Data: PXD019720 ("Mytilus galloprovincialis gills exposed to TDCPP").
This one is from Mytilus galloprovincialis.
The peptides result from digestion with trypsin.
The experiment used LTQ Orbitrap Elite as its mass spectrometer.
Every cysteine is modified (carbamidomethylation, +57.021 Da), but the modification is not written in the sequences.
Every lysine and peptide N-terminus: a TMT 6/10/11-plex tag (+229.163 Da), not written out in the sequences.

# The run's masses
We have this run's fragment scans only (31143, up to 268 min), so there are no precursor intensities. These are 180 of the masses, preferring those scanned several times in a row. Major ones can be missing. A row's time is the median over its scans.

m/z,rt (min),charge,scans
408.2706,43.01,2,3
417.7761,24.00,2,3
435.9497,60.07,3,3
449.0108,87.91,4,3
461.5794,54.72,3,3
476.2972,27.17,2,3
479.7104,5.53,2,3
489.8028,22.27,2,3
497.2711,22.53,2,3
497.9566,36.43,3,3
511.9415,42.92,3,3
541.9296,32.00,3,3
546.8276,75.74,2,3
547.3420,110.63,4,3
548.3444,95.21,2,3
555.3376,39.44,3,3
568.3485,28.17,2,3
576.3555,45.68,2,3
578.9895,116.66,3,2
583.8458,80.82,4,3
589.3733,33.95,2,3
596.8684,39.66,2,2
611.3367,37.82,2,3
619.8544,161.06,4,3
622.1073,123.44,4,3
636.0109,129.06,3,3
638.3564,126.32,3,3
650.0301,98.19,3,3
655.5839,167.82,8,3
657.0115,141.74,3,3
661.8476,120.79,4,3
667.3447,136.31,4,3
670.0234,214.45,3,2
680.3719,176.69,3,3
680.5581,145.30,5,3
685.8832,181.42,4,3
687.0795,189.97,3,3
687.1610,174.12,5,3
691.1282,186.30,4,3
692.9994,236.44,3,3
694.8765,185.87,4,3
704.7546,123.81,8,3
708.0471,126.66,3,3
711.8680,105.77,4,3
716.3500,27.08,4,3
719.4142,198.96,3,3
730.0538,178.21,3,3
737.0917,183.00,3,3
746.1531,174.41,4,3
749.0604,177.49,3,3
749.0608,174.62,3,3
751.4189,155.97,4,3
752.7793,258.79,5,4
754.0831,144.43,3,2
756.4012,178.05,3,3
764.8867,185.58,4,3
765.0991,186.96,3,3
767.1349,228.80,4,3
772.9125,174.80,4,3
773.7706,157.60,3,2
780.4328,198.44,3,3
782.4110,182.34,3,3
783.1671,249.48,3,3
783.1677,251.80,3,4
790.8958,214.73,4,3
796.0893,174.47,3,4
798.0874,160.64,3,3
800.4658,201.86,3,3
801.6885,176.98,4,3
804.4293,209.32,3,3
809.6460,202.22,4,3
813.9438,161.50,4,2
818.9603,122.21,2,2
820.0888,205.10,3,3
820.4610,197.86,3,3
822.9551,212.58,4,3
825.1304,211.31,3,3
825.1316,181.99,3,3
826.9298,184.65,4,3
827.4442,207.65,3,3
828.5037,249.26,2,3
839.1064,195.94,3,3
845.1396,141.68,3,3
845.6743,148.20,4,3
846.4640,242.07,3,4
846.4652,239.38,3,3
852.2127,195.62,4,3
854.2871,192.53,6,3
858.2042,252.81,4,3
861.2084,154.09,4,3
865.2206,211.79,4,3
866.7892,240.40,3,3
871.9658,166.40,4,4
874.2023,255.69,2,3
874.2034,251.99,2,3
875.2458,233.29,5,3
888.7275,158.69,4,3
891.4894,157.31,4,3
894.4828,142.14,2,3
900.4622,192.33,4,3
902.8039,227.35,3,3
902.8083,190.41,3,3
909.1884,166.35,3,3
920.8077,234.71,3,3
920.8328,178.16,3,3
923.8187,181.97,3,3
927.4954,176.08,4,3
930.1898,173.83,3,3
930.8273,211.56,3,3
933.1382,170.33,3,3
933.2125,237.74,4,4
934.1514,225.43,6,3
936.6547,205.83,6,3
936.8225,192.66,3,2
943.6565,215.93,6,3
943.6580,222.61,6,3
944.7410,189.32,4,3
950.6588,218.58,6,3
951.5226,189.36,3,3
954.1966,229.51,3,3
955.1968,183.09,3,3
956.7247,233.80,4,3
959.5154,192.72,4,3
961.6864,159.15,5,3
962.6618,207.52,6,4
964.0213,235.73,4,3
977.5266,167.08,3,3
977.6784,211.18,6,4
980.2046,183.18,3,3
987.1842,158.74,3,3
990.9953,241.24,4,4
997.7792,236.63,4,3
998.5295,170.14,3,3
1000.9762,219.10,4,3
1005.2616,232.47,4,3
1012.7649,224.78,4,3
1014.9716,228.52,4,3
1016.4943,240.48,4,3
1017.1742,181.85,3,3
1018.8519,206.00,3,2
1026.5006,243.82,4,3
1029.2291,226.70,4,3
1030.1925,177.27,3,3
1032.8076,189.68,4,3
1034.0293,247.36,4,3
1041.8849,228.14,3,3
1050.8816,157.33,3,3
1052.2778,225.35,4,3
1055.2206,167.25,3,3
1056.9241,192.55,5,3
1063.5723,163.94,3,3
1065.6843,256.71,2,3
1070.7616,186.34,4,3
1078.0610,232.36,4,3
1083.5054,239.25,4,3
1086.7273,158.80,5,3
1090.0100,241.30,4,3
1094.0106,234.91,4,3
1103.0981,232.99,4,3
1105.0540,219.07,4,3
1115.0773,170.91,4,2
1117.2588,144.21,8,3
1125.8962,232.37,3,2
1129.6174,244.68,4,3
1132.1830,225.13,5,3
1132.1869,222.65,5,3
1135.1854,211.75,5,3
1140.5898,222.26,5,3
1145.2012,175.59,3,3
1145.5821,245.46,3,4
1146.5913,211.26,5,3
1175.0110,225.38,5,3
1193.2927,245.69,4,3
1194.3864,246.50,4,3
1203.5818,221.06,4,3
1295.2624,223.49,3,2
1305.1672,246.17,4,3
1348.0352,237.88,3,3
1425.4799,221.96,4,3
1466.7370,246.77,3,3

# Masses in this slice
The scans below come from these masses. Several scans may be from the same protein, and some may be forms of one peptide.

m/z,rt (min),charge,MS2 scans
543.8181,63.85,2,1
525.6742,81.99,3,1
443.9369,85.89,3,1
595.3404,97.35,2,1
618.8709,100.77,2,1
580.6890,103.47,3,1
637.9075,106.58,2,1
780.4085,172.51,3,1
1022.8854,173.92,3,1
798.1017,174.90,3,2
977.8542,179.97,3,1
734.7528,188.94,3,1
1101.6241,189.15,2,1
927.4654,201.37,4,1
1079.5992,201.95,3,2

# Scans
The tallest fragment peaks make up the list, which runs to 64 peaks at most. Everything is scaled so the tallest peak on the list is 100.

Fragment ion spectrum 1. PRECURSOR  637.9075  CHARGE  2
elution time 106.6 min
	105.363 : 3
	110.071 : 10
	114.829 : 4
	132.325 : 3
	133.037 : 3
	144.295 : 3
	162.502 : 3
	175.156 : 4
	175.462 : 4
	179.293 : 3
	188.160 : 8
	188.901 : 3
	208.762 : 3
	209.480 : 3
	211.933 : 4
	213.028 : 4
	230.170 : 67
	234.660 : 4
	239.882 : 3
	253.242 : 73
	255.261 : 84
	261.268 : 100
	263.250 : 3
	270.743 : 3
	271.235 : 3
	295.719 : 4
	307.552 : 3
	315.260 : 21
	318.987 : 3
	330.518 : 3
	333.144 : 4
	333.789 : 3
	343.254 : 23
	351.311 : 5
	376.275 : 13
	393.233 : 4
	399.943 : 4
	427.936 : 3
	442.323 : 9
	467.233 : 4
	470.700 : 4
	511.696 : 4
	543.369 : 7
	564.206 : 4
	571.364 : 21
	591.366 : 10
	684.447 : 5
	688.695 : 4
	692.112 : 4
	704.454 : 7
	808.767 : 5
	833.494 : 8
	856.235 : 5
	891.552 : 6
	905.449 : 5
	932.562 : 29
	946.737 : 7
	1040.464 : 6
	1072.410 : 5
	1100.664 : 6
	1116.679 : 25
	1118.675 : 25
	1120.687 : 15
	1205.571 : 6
Proposed peptides:
  IVEITNK 90%
Source protein: Cilia- and flagella-associated protein 44 (MGAL_10B009366, A0A8B6HGZ8)
Annotation: 376.275 -> y1; 591.366 -> y3; 704.454 -> y4; 833.494 -> y5; 932.562 -> y6; 343.254 -> b1; 442.323 -> b2; 571.364 -> b3; 684.447 -> b4; 315.260 -> a1; 543.369 -> a3; 230.170 -> cleaved tag

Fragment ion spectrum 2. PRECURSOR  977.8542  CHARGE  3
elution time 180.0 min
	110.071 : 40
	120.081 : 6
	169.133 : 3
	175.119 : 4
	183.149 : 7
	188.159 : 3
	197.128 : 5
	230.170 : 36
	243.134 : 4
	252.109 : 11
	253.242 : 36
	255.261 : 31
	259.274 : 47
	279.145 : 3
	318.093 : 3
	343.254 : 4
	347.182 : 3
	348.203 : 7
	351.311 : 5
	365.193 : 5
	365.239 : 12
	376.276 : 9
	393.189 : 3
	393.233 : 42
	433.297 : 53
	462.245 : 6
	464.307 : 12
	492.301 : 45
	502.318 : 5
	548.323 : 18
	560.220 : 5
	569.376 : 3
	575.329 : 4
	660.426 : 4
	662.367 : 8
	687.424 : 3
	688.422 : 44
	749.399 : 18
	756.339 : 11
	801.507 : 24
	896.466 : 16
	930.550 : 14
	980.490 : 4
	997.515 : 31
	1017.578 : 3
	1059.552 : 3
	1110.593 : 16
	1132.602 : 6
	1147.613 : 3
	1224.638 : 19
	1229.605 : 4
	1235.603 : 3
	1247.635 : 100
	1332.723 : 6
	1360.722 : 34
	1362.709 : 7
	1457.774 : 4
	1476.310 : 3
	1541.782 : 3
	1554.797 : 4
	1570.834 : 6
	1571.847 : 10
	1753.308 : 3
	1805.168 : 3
Proposed peptides:
  YVPVLESDDIPIHNITFSNN[Deamidated]GK 99%
Source protein: Cilia- and flagella-associated protein 44 (MGAL_10B009366, A0A8B6HGZ8)
Annotation: 376.276 -> y1; 433.297 -> y2; 548.323 -> y3; 662.367 -> y4; 749.399 -> y5; 896.466 -> y6; 997.515 -> y7; 1110.593 -> y8; 1224.638 -> y9; 1571.847 -> y12; 393.233 -> b1; 492.301 -> b2; 688.422 -> b4; 801.507 -> b5; 930.550 -> b6; 1017.578 -> b7; 1132.602 -> b8; 1247.635 -> b9; 1360.722 -> b10; 1457.774 -> b11; 980.490 -> y7-NH3; 1554.797 -> y12-NH3; 365.239 -> a1; 464.307 -> a2; 660.426 -> a4; 1332.723 -> a10; 169.133 -> VP-CO internal; 197.128 -> VP internal; 243.134 -> LE internal; 252.109 -> HN internal; 318.093 -> SDD internal; 348.203 -> PIH internal; 365.193 -> IHN internal; 462.245 -> PIHN internal; 575.329 -> PIHNI internal; 110.071 -> imm(H); 120.081 -> imm(F); 230.170 -> cleaved tag

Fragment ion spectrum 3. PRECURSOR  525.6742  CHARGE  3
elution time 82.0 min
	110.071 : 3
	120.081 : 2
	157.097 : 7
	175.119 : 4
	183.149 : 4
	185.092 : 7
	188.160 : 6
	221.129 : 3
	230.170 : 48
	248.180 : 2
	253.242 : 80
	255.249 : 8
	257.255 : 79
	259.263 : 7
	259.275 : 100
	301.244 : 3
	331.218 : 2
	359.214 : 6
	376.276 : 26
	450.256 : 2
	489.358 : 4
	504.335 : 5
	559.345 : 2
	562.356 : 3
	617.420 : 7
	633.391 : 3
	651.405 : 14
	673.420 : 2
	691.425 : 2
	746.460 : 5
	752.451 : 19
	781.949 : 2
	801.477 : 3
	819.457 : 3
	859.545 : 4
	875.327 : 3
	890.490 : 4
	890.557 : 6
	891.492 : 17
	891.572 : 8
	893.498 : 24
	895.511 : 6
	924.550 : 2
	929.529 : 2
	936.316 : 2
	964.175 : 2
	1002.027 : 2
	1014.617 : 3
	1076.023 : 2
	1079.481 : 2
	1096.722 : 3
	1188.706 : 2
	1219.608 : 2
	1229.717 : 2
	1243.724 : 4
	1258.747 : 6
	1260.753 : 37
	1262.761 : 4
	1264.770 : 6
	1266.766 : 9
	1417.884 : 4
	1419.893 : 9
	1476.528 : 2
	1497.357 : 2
Proposed peptides:
  EKLEQIK 90%
Source protein: EF-hand domain-containing protein (MGAL_10B057495, A0A8B6G050)
Annotation: 376.276 -> y1; 489.358 -> y2; 617.420 -> y3; 746.460 -> y4; 859.545 -> y5; 359.214 -> b1; 331.218 -> a1; 230.170 -> cleaved tag

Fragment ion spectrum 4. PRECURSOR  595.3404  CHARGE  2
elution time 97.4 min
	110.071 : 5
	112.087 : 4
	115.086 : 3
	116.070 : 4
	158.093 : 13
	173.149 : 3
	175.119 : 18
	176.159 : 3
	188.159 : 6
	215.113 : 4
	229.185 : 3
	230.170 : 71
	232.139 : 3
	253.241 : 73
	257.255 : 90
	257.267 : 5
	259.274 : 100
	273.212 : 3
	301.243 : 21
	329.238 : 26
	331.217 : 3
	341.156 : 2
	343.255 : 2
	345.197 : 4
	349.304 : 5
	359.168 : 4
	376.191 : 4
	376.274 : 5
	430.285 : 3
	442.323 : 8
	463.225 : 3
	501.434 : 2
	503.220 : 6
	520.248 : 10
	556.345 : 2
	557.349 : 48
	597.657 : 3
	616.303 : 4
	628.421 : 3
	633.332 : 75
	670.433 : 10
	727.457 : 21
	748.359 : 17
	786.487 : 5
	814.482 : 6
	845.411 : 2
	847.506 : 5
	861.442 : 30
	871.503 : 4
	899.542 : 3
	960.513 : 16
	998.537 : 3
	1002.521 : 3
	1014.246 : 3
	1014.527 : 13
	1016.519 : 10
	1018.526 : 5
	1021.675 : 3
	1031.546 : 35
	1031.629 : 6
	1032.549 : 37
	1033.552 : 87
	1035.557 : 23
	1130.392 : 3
Proposed peptides:
  VLDLGSGSGR 99%
Source protein: Arsenite methyltransferase (MGAL_10B025177, A0A8B6F131)
Annotation: 175.119 -> y1; 232.139 -> y2; 376.191 -> y4; 463.225 -> y5; 520.248 -> y6; 633.332 -> y7; 748.359 -> y8; 861.442 -> y9; 329.238 -> b1; 442.323 -> b2; 557.349 -> b3; 670.433 -> b4; 727.457 -> b5; 814.482 -> b6; 871.503 -> b7; 158.093 -> y1-NH3; 215.113 -> y2-NH3; 359.168 -> y4-NH3; 503.220 -> y6-NH3; 616.303 -> y7-NH3; 301.243 -> a1; 786.487 -> a6; 112.087 -> imm(R-NH3); 230.170 -> cleaved tag

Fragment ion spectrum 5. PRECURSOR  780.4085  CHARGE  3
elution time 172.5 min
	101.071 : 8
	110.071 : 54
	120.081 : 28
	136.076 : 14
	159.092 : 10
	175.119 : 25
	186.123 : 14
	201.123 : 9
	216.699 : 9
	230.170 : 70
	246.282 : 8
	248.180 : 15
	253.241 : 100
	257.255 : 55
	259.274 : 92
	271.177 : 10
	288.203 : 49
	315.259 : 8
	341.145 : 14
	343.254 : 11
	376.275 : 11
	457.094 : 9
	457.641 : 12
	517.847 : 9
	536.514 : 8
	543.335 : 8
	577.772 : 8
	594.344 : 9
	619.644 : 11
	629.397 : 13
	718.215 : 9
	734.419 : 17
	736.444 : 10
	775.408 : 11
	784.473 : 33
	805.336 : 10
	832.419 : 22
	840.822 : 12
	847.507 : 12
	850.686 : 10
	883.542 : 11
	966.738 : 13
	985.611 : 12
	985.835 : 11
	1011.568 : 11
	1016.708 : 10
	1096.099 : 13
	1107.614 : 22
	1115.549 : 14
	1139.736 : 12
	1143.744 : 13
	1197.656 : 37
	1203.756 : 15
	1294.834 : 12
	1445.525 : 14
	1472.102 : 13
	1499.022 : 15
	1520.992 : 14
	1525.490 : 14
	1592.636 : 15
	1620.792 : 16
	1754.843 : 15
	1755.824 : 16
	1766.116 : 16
Proposed peptides:
  SLTEDGANTNPYLMTITLR 85%
Source protein: Protocadherin 4 fat (AM593_06666, A0A3L5TS44)
Annotation: 175.119 -> y1; 288.203 -> y2; 734.419 -> y6; 847.507 -> y7; 1107.614 -> y9; 775.408 -> b5; 832.419 -> b6; 271.177 -> y2-NH3; 186.123 -> y3-H2O++; 136.076 -> imm(Y); 230.170 -> cleaved tag

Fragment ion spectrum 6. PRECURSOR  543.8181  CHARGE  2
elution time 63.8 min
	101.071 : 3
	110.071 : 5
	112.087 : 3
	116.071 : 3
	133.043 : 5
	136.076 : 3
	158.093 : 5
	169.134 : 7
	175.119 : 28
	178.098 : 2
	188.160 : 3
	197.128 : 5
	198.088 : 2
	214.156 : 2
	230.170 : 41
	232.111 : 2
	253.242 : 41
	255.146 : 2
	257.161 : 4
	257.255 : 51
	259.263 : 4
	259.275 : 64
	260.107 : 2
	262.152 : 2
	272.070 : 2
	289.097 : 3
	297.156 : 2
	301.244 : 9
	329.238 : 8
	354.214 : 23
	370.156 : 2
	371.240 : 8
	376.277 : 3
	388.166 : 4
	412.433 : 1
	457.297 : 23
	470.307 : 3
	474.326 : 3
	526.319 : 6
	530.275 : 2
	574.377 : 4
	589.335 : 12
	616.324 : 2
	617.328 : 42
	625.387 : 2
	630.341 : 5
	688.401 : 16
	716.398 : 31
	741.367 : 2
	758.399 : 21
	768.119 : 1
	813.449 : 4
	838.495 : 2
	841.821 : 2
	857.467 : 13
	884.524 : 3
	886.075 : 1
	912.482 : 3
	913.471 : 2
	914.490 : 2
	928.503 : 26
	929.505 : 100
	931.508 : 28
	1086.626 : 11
Proposed peptides:
  VQCVPVR 99%
Source protein: Uncharacterized protein (MGAL_10B028229, A0A8B6HCM0)
Annotation: 175.119 -> y1; 371.240 -> y3; 470.307 -> y4; 630.341 -> y5; 758.399 -> y6; 329.238 -> b1; 457.297 -> b2; 617.328 -> b3; 716.398 -> b4; 813.449 -> b5; 158.093 -> y1-NH3; 257.161 -> y2-NH3; 354.214 -> y3-NH3; 741.367 -> y6-NH3; 301.244 -> a1; 589.335 -> a3; 688.401 -> a4; 1086.626 -> precursor; 388.166 -> QCV internal; 101.071 -> imm(Q); 112.087 -> imm(R-NH3); 133.043 -> imm(C(cam)); 230.170 -> cleaved tag

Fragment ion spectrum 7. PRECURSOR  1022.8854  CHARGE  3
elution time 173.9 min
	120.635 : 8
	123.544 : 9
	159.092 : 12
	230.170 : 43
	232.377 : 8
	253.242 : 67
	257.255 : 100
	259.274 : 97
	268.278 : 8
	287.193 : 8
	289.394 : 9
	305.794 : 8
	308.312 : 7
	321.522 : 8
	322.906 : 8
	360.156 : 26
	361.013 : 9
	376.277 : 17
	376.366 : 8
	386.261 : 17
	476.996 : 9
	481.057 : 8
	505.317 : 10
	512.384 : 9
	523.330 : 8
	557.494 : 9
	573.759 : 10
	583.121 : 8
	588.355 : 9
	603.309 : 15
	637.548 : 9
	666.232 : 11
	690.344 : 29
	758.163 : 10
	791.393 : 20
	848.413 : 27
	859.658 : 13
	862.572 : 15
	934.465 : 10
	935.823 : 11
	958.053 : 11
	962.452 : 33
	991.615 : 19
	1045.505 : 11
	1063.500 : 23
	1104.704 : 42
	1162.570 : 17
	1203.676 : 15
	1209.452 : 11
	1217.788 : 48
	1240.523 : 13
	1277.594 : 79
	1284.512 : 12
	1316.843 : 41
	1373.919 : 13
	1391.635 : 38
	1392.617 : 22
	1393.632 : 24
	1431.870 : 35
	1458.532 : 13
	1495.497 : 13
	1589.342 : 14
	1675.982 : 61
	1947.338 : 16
Proposed peptides:
  GVCGSTGNTVDNPFDVLLEKEK 99%
Source protein: Arsenite methyltransferase (MGAL_10B025177, A0A8B6F131)
Annotation: 376.277 -> y1; 505.317 -> y2; 862.572 -> y3; 991.615 -> y4; 1104.704 -> y5; 1217.788 -> y6; 1316.843 -> y7; 1431.870 -> y8; 1675.982 -> y10; 287.193 -> b1; 386.261 -> b2; 603.309 -> b4; 690.344 -> b5; 791.393 -> b6; 848.413 -> b7; 962.452 -> b8; 1063.500 -> b9; 1162.570 -> b10; 1277.594 -> b11; 1391.635 -> b12; 1045.505 -> b9-H2O; 360.156 -> PFD internal; 230.170 -> cleaved tag

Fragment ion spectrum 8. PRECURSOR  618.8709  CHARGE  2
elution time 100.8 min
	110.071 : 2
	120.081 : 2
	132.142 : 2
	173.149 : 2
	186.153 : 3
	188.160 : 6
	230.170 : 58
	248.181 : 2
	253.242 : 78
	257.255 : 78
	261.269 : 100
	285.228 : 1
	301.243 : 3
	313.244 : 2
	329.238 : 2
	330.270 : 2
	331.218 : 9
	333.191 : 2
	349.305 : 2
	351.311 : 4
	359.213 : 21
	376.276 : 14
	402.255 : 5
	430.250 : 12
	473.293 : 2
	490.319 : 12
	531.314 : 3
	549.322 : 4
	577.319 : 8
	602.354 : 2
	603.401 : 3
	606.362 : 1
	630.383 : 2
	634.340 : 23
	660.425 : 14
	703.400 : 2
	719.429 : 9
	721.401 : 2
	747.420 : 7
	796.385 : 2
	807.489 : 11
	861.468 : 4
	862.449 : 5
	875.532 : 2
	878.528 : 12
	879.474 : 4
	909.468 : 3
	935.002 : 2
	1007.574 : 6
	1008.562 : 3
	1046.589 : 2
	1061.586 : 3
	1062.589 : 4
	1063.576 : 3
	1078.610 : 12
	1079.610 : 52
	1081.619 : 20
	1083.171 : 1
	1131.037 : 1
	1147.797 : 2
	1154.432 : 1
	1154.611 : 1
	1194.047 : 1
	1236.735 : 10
Proposed peptides:
  EAFGINK 90%
Source protein: Translation initiation factor 3 subunit J (MGAL_10B060697, A0A8B6BXP6)
Annotation: 376.276 -> y1; 490.319 -> y2; 603.401 -> y3; 660.425 -> y4; 807.489 -> y5; 878.528 -> y6; 359.213 -> b1; 430.250 -> b2; 577.319 -> b3; 634.340 -> b4; 747.420 -> b5; 861.468 -> b6; 473.293 -> y2-NH3; 331.218 -> a1; 402.255 -> a2; 549.322 -> a3; 719.429 -> a5; 1236.735 -> precursor; 120.081 -> imm(F); 230.170 -> cleaved tag

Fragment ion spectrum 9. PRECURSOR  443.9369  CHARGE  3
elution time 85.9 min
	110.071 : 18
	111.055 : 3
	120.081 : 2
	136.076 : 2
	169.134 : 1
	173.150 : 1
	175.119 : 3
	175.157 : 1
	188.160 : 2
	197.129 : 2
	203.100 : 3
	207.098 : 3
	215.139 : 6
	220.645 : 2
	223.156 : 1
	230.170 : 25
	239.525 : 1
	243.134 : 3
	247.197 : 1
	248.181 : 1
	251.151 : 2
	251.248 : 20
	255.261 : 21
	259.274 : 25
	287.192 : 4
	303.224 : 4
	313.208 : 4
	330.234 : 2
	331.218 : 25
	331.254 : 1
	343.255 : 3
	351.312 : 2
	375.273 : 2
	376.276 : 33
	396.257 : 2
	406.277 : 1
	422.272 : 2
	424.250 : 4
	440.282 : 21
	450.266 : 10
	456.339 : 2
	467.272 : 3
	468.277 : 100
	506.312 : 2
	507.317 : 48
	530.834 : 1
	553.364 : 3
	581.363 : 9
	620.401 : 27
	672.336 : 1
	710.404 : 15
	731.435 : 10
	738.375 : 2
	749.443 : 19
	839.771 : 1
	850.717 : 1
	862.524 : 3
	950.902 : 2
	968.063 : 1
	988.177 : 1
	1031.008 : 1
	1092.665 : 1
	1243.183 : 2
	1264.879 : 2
Proposed peptides:
  THLELMK 99%
Source protein: Allograft inflammatory factor-1 (A0A0C5PIV4)
Annotation: 376.276 -> y1; 507.317 -> y2; 620.401 -> y3; 749.443 -> y4; 862.524 -> y5; 331.218 -> b1; 468.277 -> b2; 581.363 -> b3; 710.404 -> b4; 731.435 -> y4-H2O; 450.266 -> b2-H2O; 303.224 -> a1; 440.282 -> a2; 553.364 -> a3; 215.139 -> LE-CO internal; 223.156 -> HL-CO internal; 243.134 -> LE internal; 251.151 -> HL internal; 110.071 -> imm(H); 230.170 -> cleaved tag

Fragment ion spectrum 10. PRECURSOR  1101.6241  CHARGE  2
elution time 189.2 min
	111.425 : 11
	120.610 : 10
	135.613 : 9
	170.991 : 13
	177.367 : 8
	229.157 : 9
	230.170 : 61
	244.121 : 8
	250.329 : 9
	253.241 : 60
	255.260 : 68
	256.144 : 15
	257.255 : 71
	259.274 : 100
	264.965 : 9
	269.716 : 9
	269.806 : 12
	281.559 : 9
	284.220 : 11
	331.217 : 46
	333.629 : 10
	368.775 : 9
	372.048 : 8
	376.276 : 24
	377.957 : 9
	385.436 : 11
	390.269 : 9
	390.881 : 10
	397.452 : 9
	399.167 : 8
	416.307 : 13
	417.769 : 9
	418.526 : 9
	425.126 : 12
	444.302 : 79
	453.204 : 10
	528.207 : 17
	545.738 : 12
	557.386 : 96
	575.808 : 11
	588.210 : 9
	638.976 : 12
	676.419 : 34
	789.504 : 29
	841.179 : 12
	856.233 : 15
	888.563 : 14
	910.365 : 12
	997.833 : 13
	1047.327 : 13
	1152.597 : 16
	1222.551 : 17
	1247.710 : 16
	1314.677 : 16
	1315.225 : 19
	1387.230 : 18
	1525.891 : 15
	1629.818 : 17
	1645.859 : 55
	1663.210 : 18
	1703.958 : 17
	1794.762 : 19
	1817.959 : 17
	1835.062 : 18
Proposed peptides:
  TILPWDEETVINSVK 99%
Source protein: 2-oxoisovalerate dehydrogenase E1 component beta subunit (MGAL_10B068134, A0A8B6CTD7)
Annotation: 376.276 -> y1; 676.419 -> y4; 789.504 -> y5; 888.563 -> y6; 1247.710 -> y9; 1645.859 -> y12; 331.217 -> b1; 444.302 -> b2; 557.386 -> b3; 1314.677 -> b9; 416.307 -> a2; 399.167 -> PWD internal; 528.207 -> PWDE internal; 230.170 -> cleaved tag

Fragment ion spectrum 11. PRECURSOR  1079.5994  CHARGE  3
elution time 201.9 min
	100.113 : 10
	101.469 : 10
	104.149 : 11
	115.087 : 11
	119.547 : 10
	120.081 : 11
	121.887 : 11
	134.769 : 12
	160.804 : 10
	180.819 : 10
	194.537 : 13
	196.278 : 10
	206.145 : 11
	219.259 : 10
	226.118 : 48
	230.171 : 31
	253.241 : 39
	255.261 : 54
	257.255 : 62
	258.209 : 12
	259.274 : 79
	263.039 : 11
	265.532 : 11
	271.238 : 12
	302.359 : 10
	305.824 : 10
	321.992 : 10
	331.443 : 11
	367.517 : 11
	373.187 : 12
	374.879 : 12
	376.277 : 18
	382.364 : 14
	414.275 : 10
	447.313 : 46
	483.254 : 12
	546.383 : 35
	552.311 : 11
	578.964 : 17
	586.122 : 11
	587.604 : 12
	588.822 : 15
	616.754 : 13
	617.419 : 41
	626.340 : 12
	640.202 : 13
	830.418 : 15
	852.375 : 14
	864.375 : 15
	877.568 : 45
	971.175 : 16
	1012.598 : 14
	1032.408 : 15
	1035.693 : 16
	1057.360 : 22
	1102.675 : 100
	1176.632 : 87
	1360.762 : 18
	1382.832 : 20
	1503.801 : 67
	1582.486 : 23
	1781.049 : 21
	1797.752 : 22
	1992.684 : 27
Proposed peptides:
  EVKDMDIVDVNEAFAPQFLAVAK 90%
Source protein: Acetyl-CoA acyltransferase 2 (MGAL_10B023465, A0A8B6C5G7)
Annotation: 376.277 -> y1; 447.313 -> y2; 546.383 -> y3; 617.419 -> y4; 877.568 -> y6; 1102.675 -> y8; 1176.632 -> b6; 588.822 -> b6++; 1503.801 -> b9; 373.187 -> PQF internal; 120.081 -> imm(F); 230.171 -> cleaved tag

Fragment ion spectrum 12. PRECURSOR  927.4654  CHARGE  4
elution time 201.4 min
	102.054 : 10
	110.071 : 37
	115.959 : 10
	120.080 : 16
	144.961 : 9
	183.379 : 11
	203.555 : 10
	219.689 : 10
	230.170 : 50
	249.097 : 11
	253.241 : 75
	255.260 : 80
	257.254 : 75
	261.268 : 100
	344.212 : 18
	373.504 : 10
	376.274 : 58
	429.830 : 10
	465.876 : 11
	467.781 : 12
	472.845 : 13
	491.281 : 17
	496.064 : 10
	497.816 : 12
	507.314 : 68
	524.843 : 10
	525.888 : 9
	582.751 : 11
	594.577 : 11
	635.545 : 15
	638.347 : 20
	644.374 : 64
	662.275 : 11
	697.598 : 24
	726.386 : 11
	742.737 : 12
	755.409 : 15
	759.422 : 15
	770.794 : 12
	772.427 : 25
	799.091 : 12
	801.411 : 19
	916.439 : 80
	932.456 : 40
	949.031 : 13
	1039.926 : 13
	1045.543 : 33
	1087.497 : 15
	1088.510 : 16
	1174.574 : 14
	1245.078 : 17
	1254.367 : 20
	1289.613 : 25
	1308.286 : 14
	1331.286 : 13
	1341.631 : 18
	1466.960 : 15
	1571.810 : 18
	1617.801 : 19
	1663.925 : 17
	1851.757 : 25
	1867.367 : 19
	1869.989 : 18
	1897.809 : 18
Proposed peptides:
  NFFYDGNTLKDVSEETVDELCQHMK 99%
Source protein: Uncharacterized protein (MGAL_10B075831, A0A8B6FBQ4)
Annotation: 376.274 -> y1; 507.314 -> y2; 644.374 -> y3; 772.427 -> y4; 932.456 -> y5; 1045.543 -> y6; 1174.574 -> y7; 1289.613 -> y8; 344.212 -> b1; 491.281 -> b2; 638.347 -> b3; 801.411 -> b4; 916.439 -> b5; 1087.497 -> b7; 755.409 -> y4-NH3; 102.054 -> imm(E); 110.071 -> imm(H); 120.080 -> imm(F); 230.170 -> cleaved tag

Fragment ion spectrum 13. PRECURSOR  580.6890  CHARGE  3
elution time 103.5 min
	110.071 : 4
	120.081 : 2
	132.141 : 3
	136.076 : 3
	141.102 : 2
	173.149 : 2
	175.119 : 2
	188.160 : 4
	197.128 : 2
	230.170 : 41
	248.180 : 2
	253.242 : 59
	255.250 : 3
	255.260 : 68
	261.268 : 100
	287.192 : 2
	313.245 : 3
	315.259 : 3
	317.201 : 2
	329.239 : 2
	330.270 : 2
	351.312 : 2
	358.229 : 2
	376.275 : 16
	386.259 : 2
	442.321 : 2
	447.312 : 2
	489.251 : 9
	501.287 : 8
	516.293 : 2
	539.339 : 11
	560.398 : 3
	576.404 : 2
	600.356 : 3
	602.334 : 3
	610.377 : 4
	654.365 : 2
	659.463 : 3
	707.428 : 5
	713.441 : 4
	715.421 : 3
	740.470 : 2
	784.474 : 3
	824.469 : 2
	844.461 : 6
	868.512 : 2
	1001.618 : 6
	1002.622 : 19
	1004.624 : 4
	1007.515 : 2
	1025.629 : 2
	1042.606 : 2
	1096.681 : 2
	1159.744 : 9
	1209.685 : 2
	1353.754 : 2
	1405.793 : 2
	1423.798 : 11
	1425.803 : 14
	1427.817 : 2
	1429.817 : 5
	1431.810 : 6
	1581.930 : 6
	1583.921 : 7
Proposed peptides:
  SGDLLEYKK 90%
Source protein: Talin (MGAL_10B081162, A0A8B6F0P5)
Annotation: 376.275 -> y1; 1025.629 -> y4; 317.201 -> b1; 489.251 -> b3; 602.334 -> b4; 715.421 -> b5; 844.461 -> b6; 1007.515 -> b7; 136.076 -> imm(Y); 230.170 -> cleaved tag

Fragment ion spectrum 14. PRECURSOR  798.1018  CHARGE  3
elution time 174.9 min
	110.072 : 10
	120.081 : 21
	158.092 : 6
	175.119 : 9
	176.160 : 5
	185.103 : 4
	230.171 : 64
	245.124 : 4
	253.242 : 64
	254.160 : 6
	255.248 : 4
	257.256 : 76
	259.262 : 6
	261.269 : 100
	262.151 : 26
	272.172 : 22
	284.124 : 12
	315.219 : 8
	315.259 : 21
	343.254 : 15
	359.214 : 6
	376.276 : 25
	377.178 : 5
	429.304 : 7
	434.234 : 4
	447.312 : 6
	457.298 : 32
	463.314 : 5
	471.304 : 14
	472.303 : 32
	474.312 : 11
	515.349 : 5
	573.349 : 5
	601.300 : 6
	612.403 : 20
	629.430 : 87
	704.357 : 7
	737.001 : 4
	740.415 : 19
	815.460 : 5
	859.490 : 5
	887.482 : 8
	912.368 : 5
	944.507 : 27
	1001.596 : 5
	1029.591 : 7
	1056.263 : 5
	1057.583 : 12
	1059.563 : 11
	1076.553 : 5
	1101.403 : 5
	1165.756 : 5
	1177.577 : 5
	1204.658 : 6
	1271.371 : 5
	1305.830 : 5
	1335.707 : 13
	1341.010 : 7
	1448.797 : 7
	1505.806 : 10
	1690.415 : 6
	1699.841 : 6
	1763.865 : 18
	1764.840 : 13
Proposed peptides:
  INPGEFGLFLSDEDPRK 99%
Source protein: Talin (MGAL_10B081162, A0A8B6F0P5)
Annotation: 376.276 -> y1; 629.430 -> y3; 315.219 -> y3++; 1335.707 -> y9; 1448.797 -> y10; 1505.806 -> y11; 343.254 -> b1; 457.298 -> b2; 740.415 -> b5; 887.482 -> b6; 944.507 -> b7; 1057.583 -> b8; 1204.658 -> b9; 1763.865 -> b14; 515.349 -> y2-NH3; 612.403 -> y3-NH3; 315.259 -> a1; 429.304 -> a2; 859.490 -> a6; 1029.591 -> a8; 284.124 -> PGE internal; 601.300 -> PGEFGL internal; 120.081 -> imm(F); 230.171 -> cleaved tag

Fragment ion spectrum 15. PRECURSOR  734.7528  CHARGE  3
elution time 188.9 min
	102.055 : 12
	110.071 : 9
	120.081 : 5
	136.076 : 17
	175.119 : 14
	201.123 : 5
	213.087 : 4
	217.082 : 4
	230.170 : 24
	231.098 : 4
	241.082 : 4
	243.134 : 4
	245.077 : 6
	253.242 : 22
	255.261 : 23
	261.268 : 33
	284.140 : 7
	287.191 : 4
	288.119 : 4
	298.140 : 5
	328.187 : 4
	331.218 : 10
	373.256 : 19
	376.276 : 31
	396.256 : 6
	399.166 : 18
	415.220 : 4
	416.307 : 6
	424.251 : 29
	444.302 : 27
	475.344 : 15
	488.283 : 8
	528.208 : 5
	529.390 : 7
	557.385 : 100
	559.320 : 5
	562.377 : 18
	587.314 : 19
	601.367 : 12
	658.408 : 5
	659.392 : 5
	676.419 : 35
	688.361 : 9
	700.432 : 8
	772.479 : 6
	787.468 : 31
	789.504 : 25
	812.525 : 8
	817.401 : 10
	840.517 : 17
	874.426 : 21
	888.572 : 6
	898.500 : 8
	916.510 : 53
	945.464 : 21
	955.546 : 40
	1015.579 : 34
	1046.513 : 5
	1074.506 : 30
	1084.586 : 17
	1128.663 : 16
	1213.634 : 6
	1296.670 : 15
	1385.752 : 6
The same neutral mass as scan 10, in a different charge state and at about the same time. The peaks in common include scan 10's b1, b2, b3, y1, y4, y5 and y6.
Proposed peptides:
  TILPWDEETVINSVK 99%
Source protein: 2-oxoisovalerate dehydrogenase E1 component beta subunit (MGAL_10B068134, A0A8B6CTD7)
Annotation: 376.276 -> y1; 475.344 -> y2; 562.377 -> y3; 676.419 -> y4; 789.504 -> y5; 888.572 -> y6; 331.218 -> b1; 444.302 -> b2; 557.385 -> b3; 840.517 -> b5; 955.546 -> b6; 1084.586 -> b7; 1213.634 -> b8; 658.408 -> y4-H2O; 659.392 -> y4-NH3; 772.479 -> y5-NH3; 1296.670 -> b9-H2O; 416.307 -> a2; 529.390 -> a3; 812.525 -> a5; 399.166 -> PWD internal; 528.208 -> PWDE internal; 102.055 -> imm(E); 230.170 -> cleaved tag
Probably co-isolated: GHYTEGAELVESVIDVVR (3+, m/z 734.73): 175.119 -> y1; 373.256 -> y3; 424.251 -> b2; 488.283 -> y4; 587.314 -> b3; 601.367 -> y5; 688.361 -> b4; 700.432 -> y6; 787.468 -> y7; 817.401 -> b5; 874.426 -> b6; 916.510 -> y8; 945.464 -> b7; 1015.579 -> y9; 1074.506 -> b8; 1128.663 -> y10

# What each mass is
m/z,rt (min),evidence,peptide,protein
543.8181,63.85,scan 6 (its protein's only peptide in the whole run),VQCVPVR,Uncharacterized protein (A0A8B6HCM0) (rests on one peptide)
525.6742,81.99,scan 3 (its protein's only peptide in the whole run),EKLEQIK,EF-hand domain-containing protein (A0A8B6G050) (rests on one peptide)
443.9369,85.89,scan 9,THLELMK,Allograft inflammatory factor-1 (A0A0C5PIV4)
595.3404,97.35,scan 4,VLDLGSGSGR,Arsenite methyltransferase (A0A8B6F131)
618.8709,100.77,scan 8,EAFGINK,Translation initiation factor 3 subunit J (A0A8B6BXP6)
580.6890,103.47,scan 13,SGDLLEYKK,Talin (A0A8B6F0P5)
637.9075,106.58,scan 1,IVEITNK,Cilia- and flagella-associated protein 44 (A0A8B6HGZ8)
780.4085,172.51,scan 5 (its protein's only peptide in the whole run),SLTEDGANTNPYLMTITLR,Protocadherin 4 fat (A0A3L5TS44) (rests on one peptide)
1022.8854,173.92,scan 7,GVCGSTGNTVDNPFDVLLEKEK,Arsenite methyltransferase (A0A8B6F131)
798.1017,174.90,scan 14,INPGEFGLFLSDEDPRK,Talin (A0A8B6F0P5)
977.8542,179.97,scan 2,YVPVLESDDIPIHNITFSNN[Deamidated]GK,Cilia- and flagella-associated protein 44 (A0A8B6HGZ8)
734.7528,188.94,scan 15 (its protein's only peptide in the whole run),TILPWDEETVINSVK,2-oxoisovalerate dehydrogenase E1 component beta subunit (A0A8B6CTD7) (rests on one peptide)
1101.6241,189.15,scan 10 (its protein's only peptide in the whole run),TILPWDEETVINSVK,2-oxoisovalerate dehydrogenase E1 component beta subunit (A0A8B6CTD7) (rests on one peptide)
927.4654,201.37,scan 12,NFFYDGNTLKDVSEETVDELCQHMK,Uncharacterized protein (A0A8B6FBQ4)
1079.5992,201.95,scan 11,EVKDMDIVDVNEAFAPQFLAVAK,Acetyl-CoA acyltransferase 2 (A0A8B6C5G7)

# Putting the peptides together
- Scans 1 and 2: 2 peptides of Cilia- and flagella-associated protein 44 (MGAL_10B009366, A0A8B6HGZ8). These scans cover residues 709-730 and 1346-1352 of its 1758 residues.
- Scans 4 and 7: 2 peptides of Arsenite methyltransferase (MGAL_10B025177, A0A8B6F131). These scans cover residues 75-84 and 328-349 of its 364 residues.
- Scans 13 and 14: 2 peptides of Talin (MGAL_10B081162, A0A8B6F0P5). These scans cover residues 46-62 and 79-87 of its 1510 residues.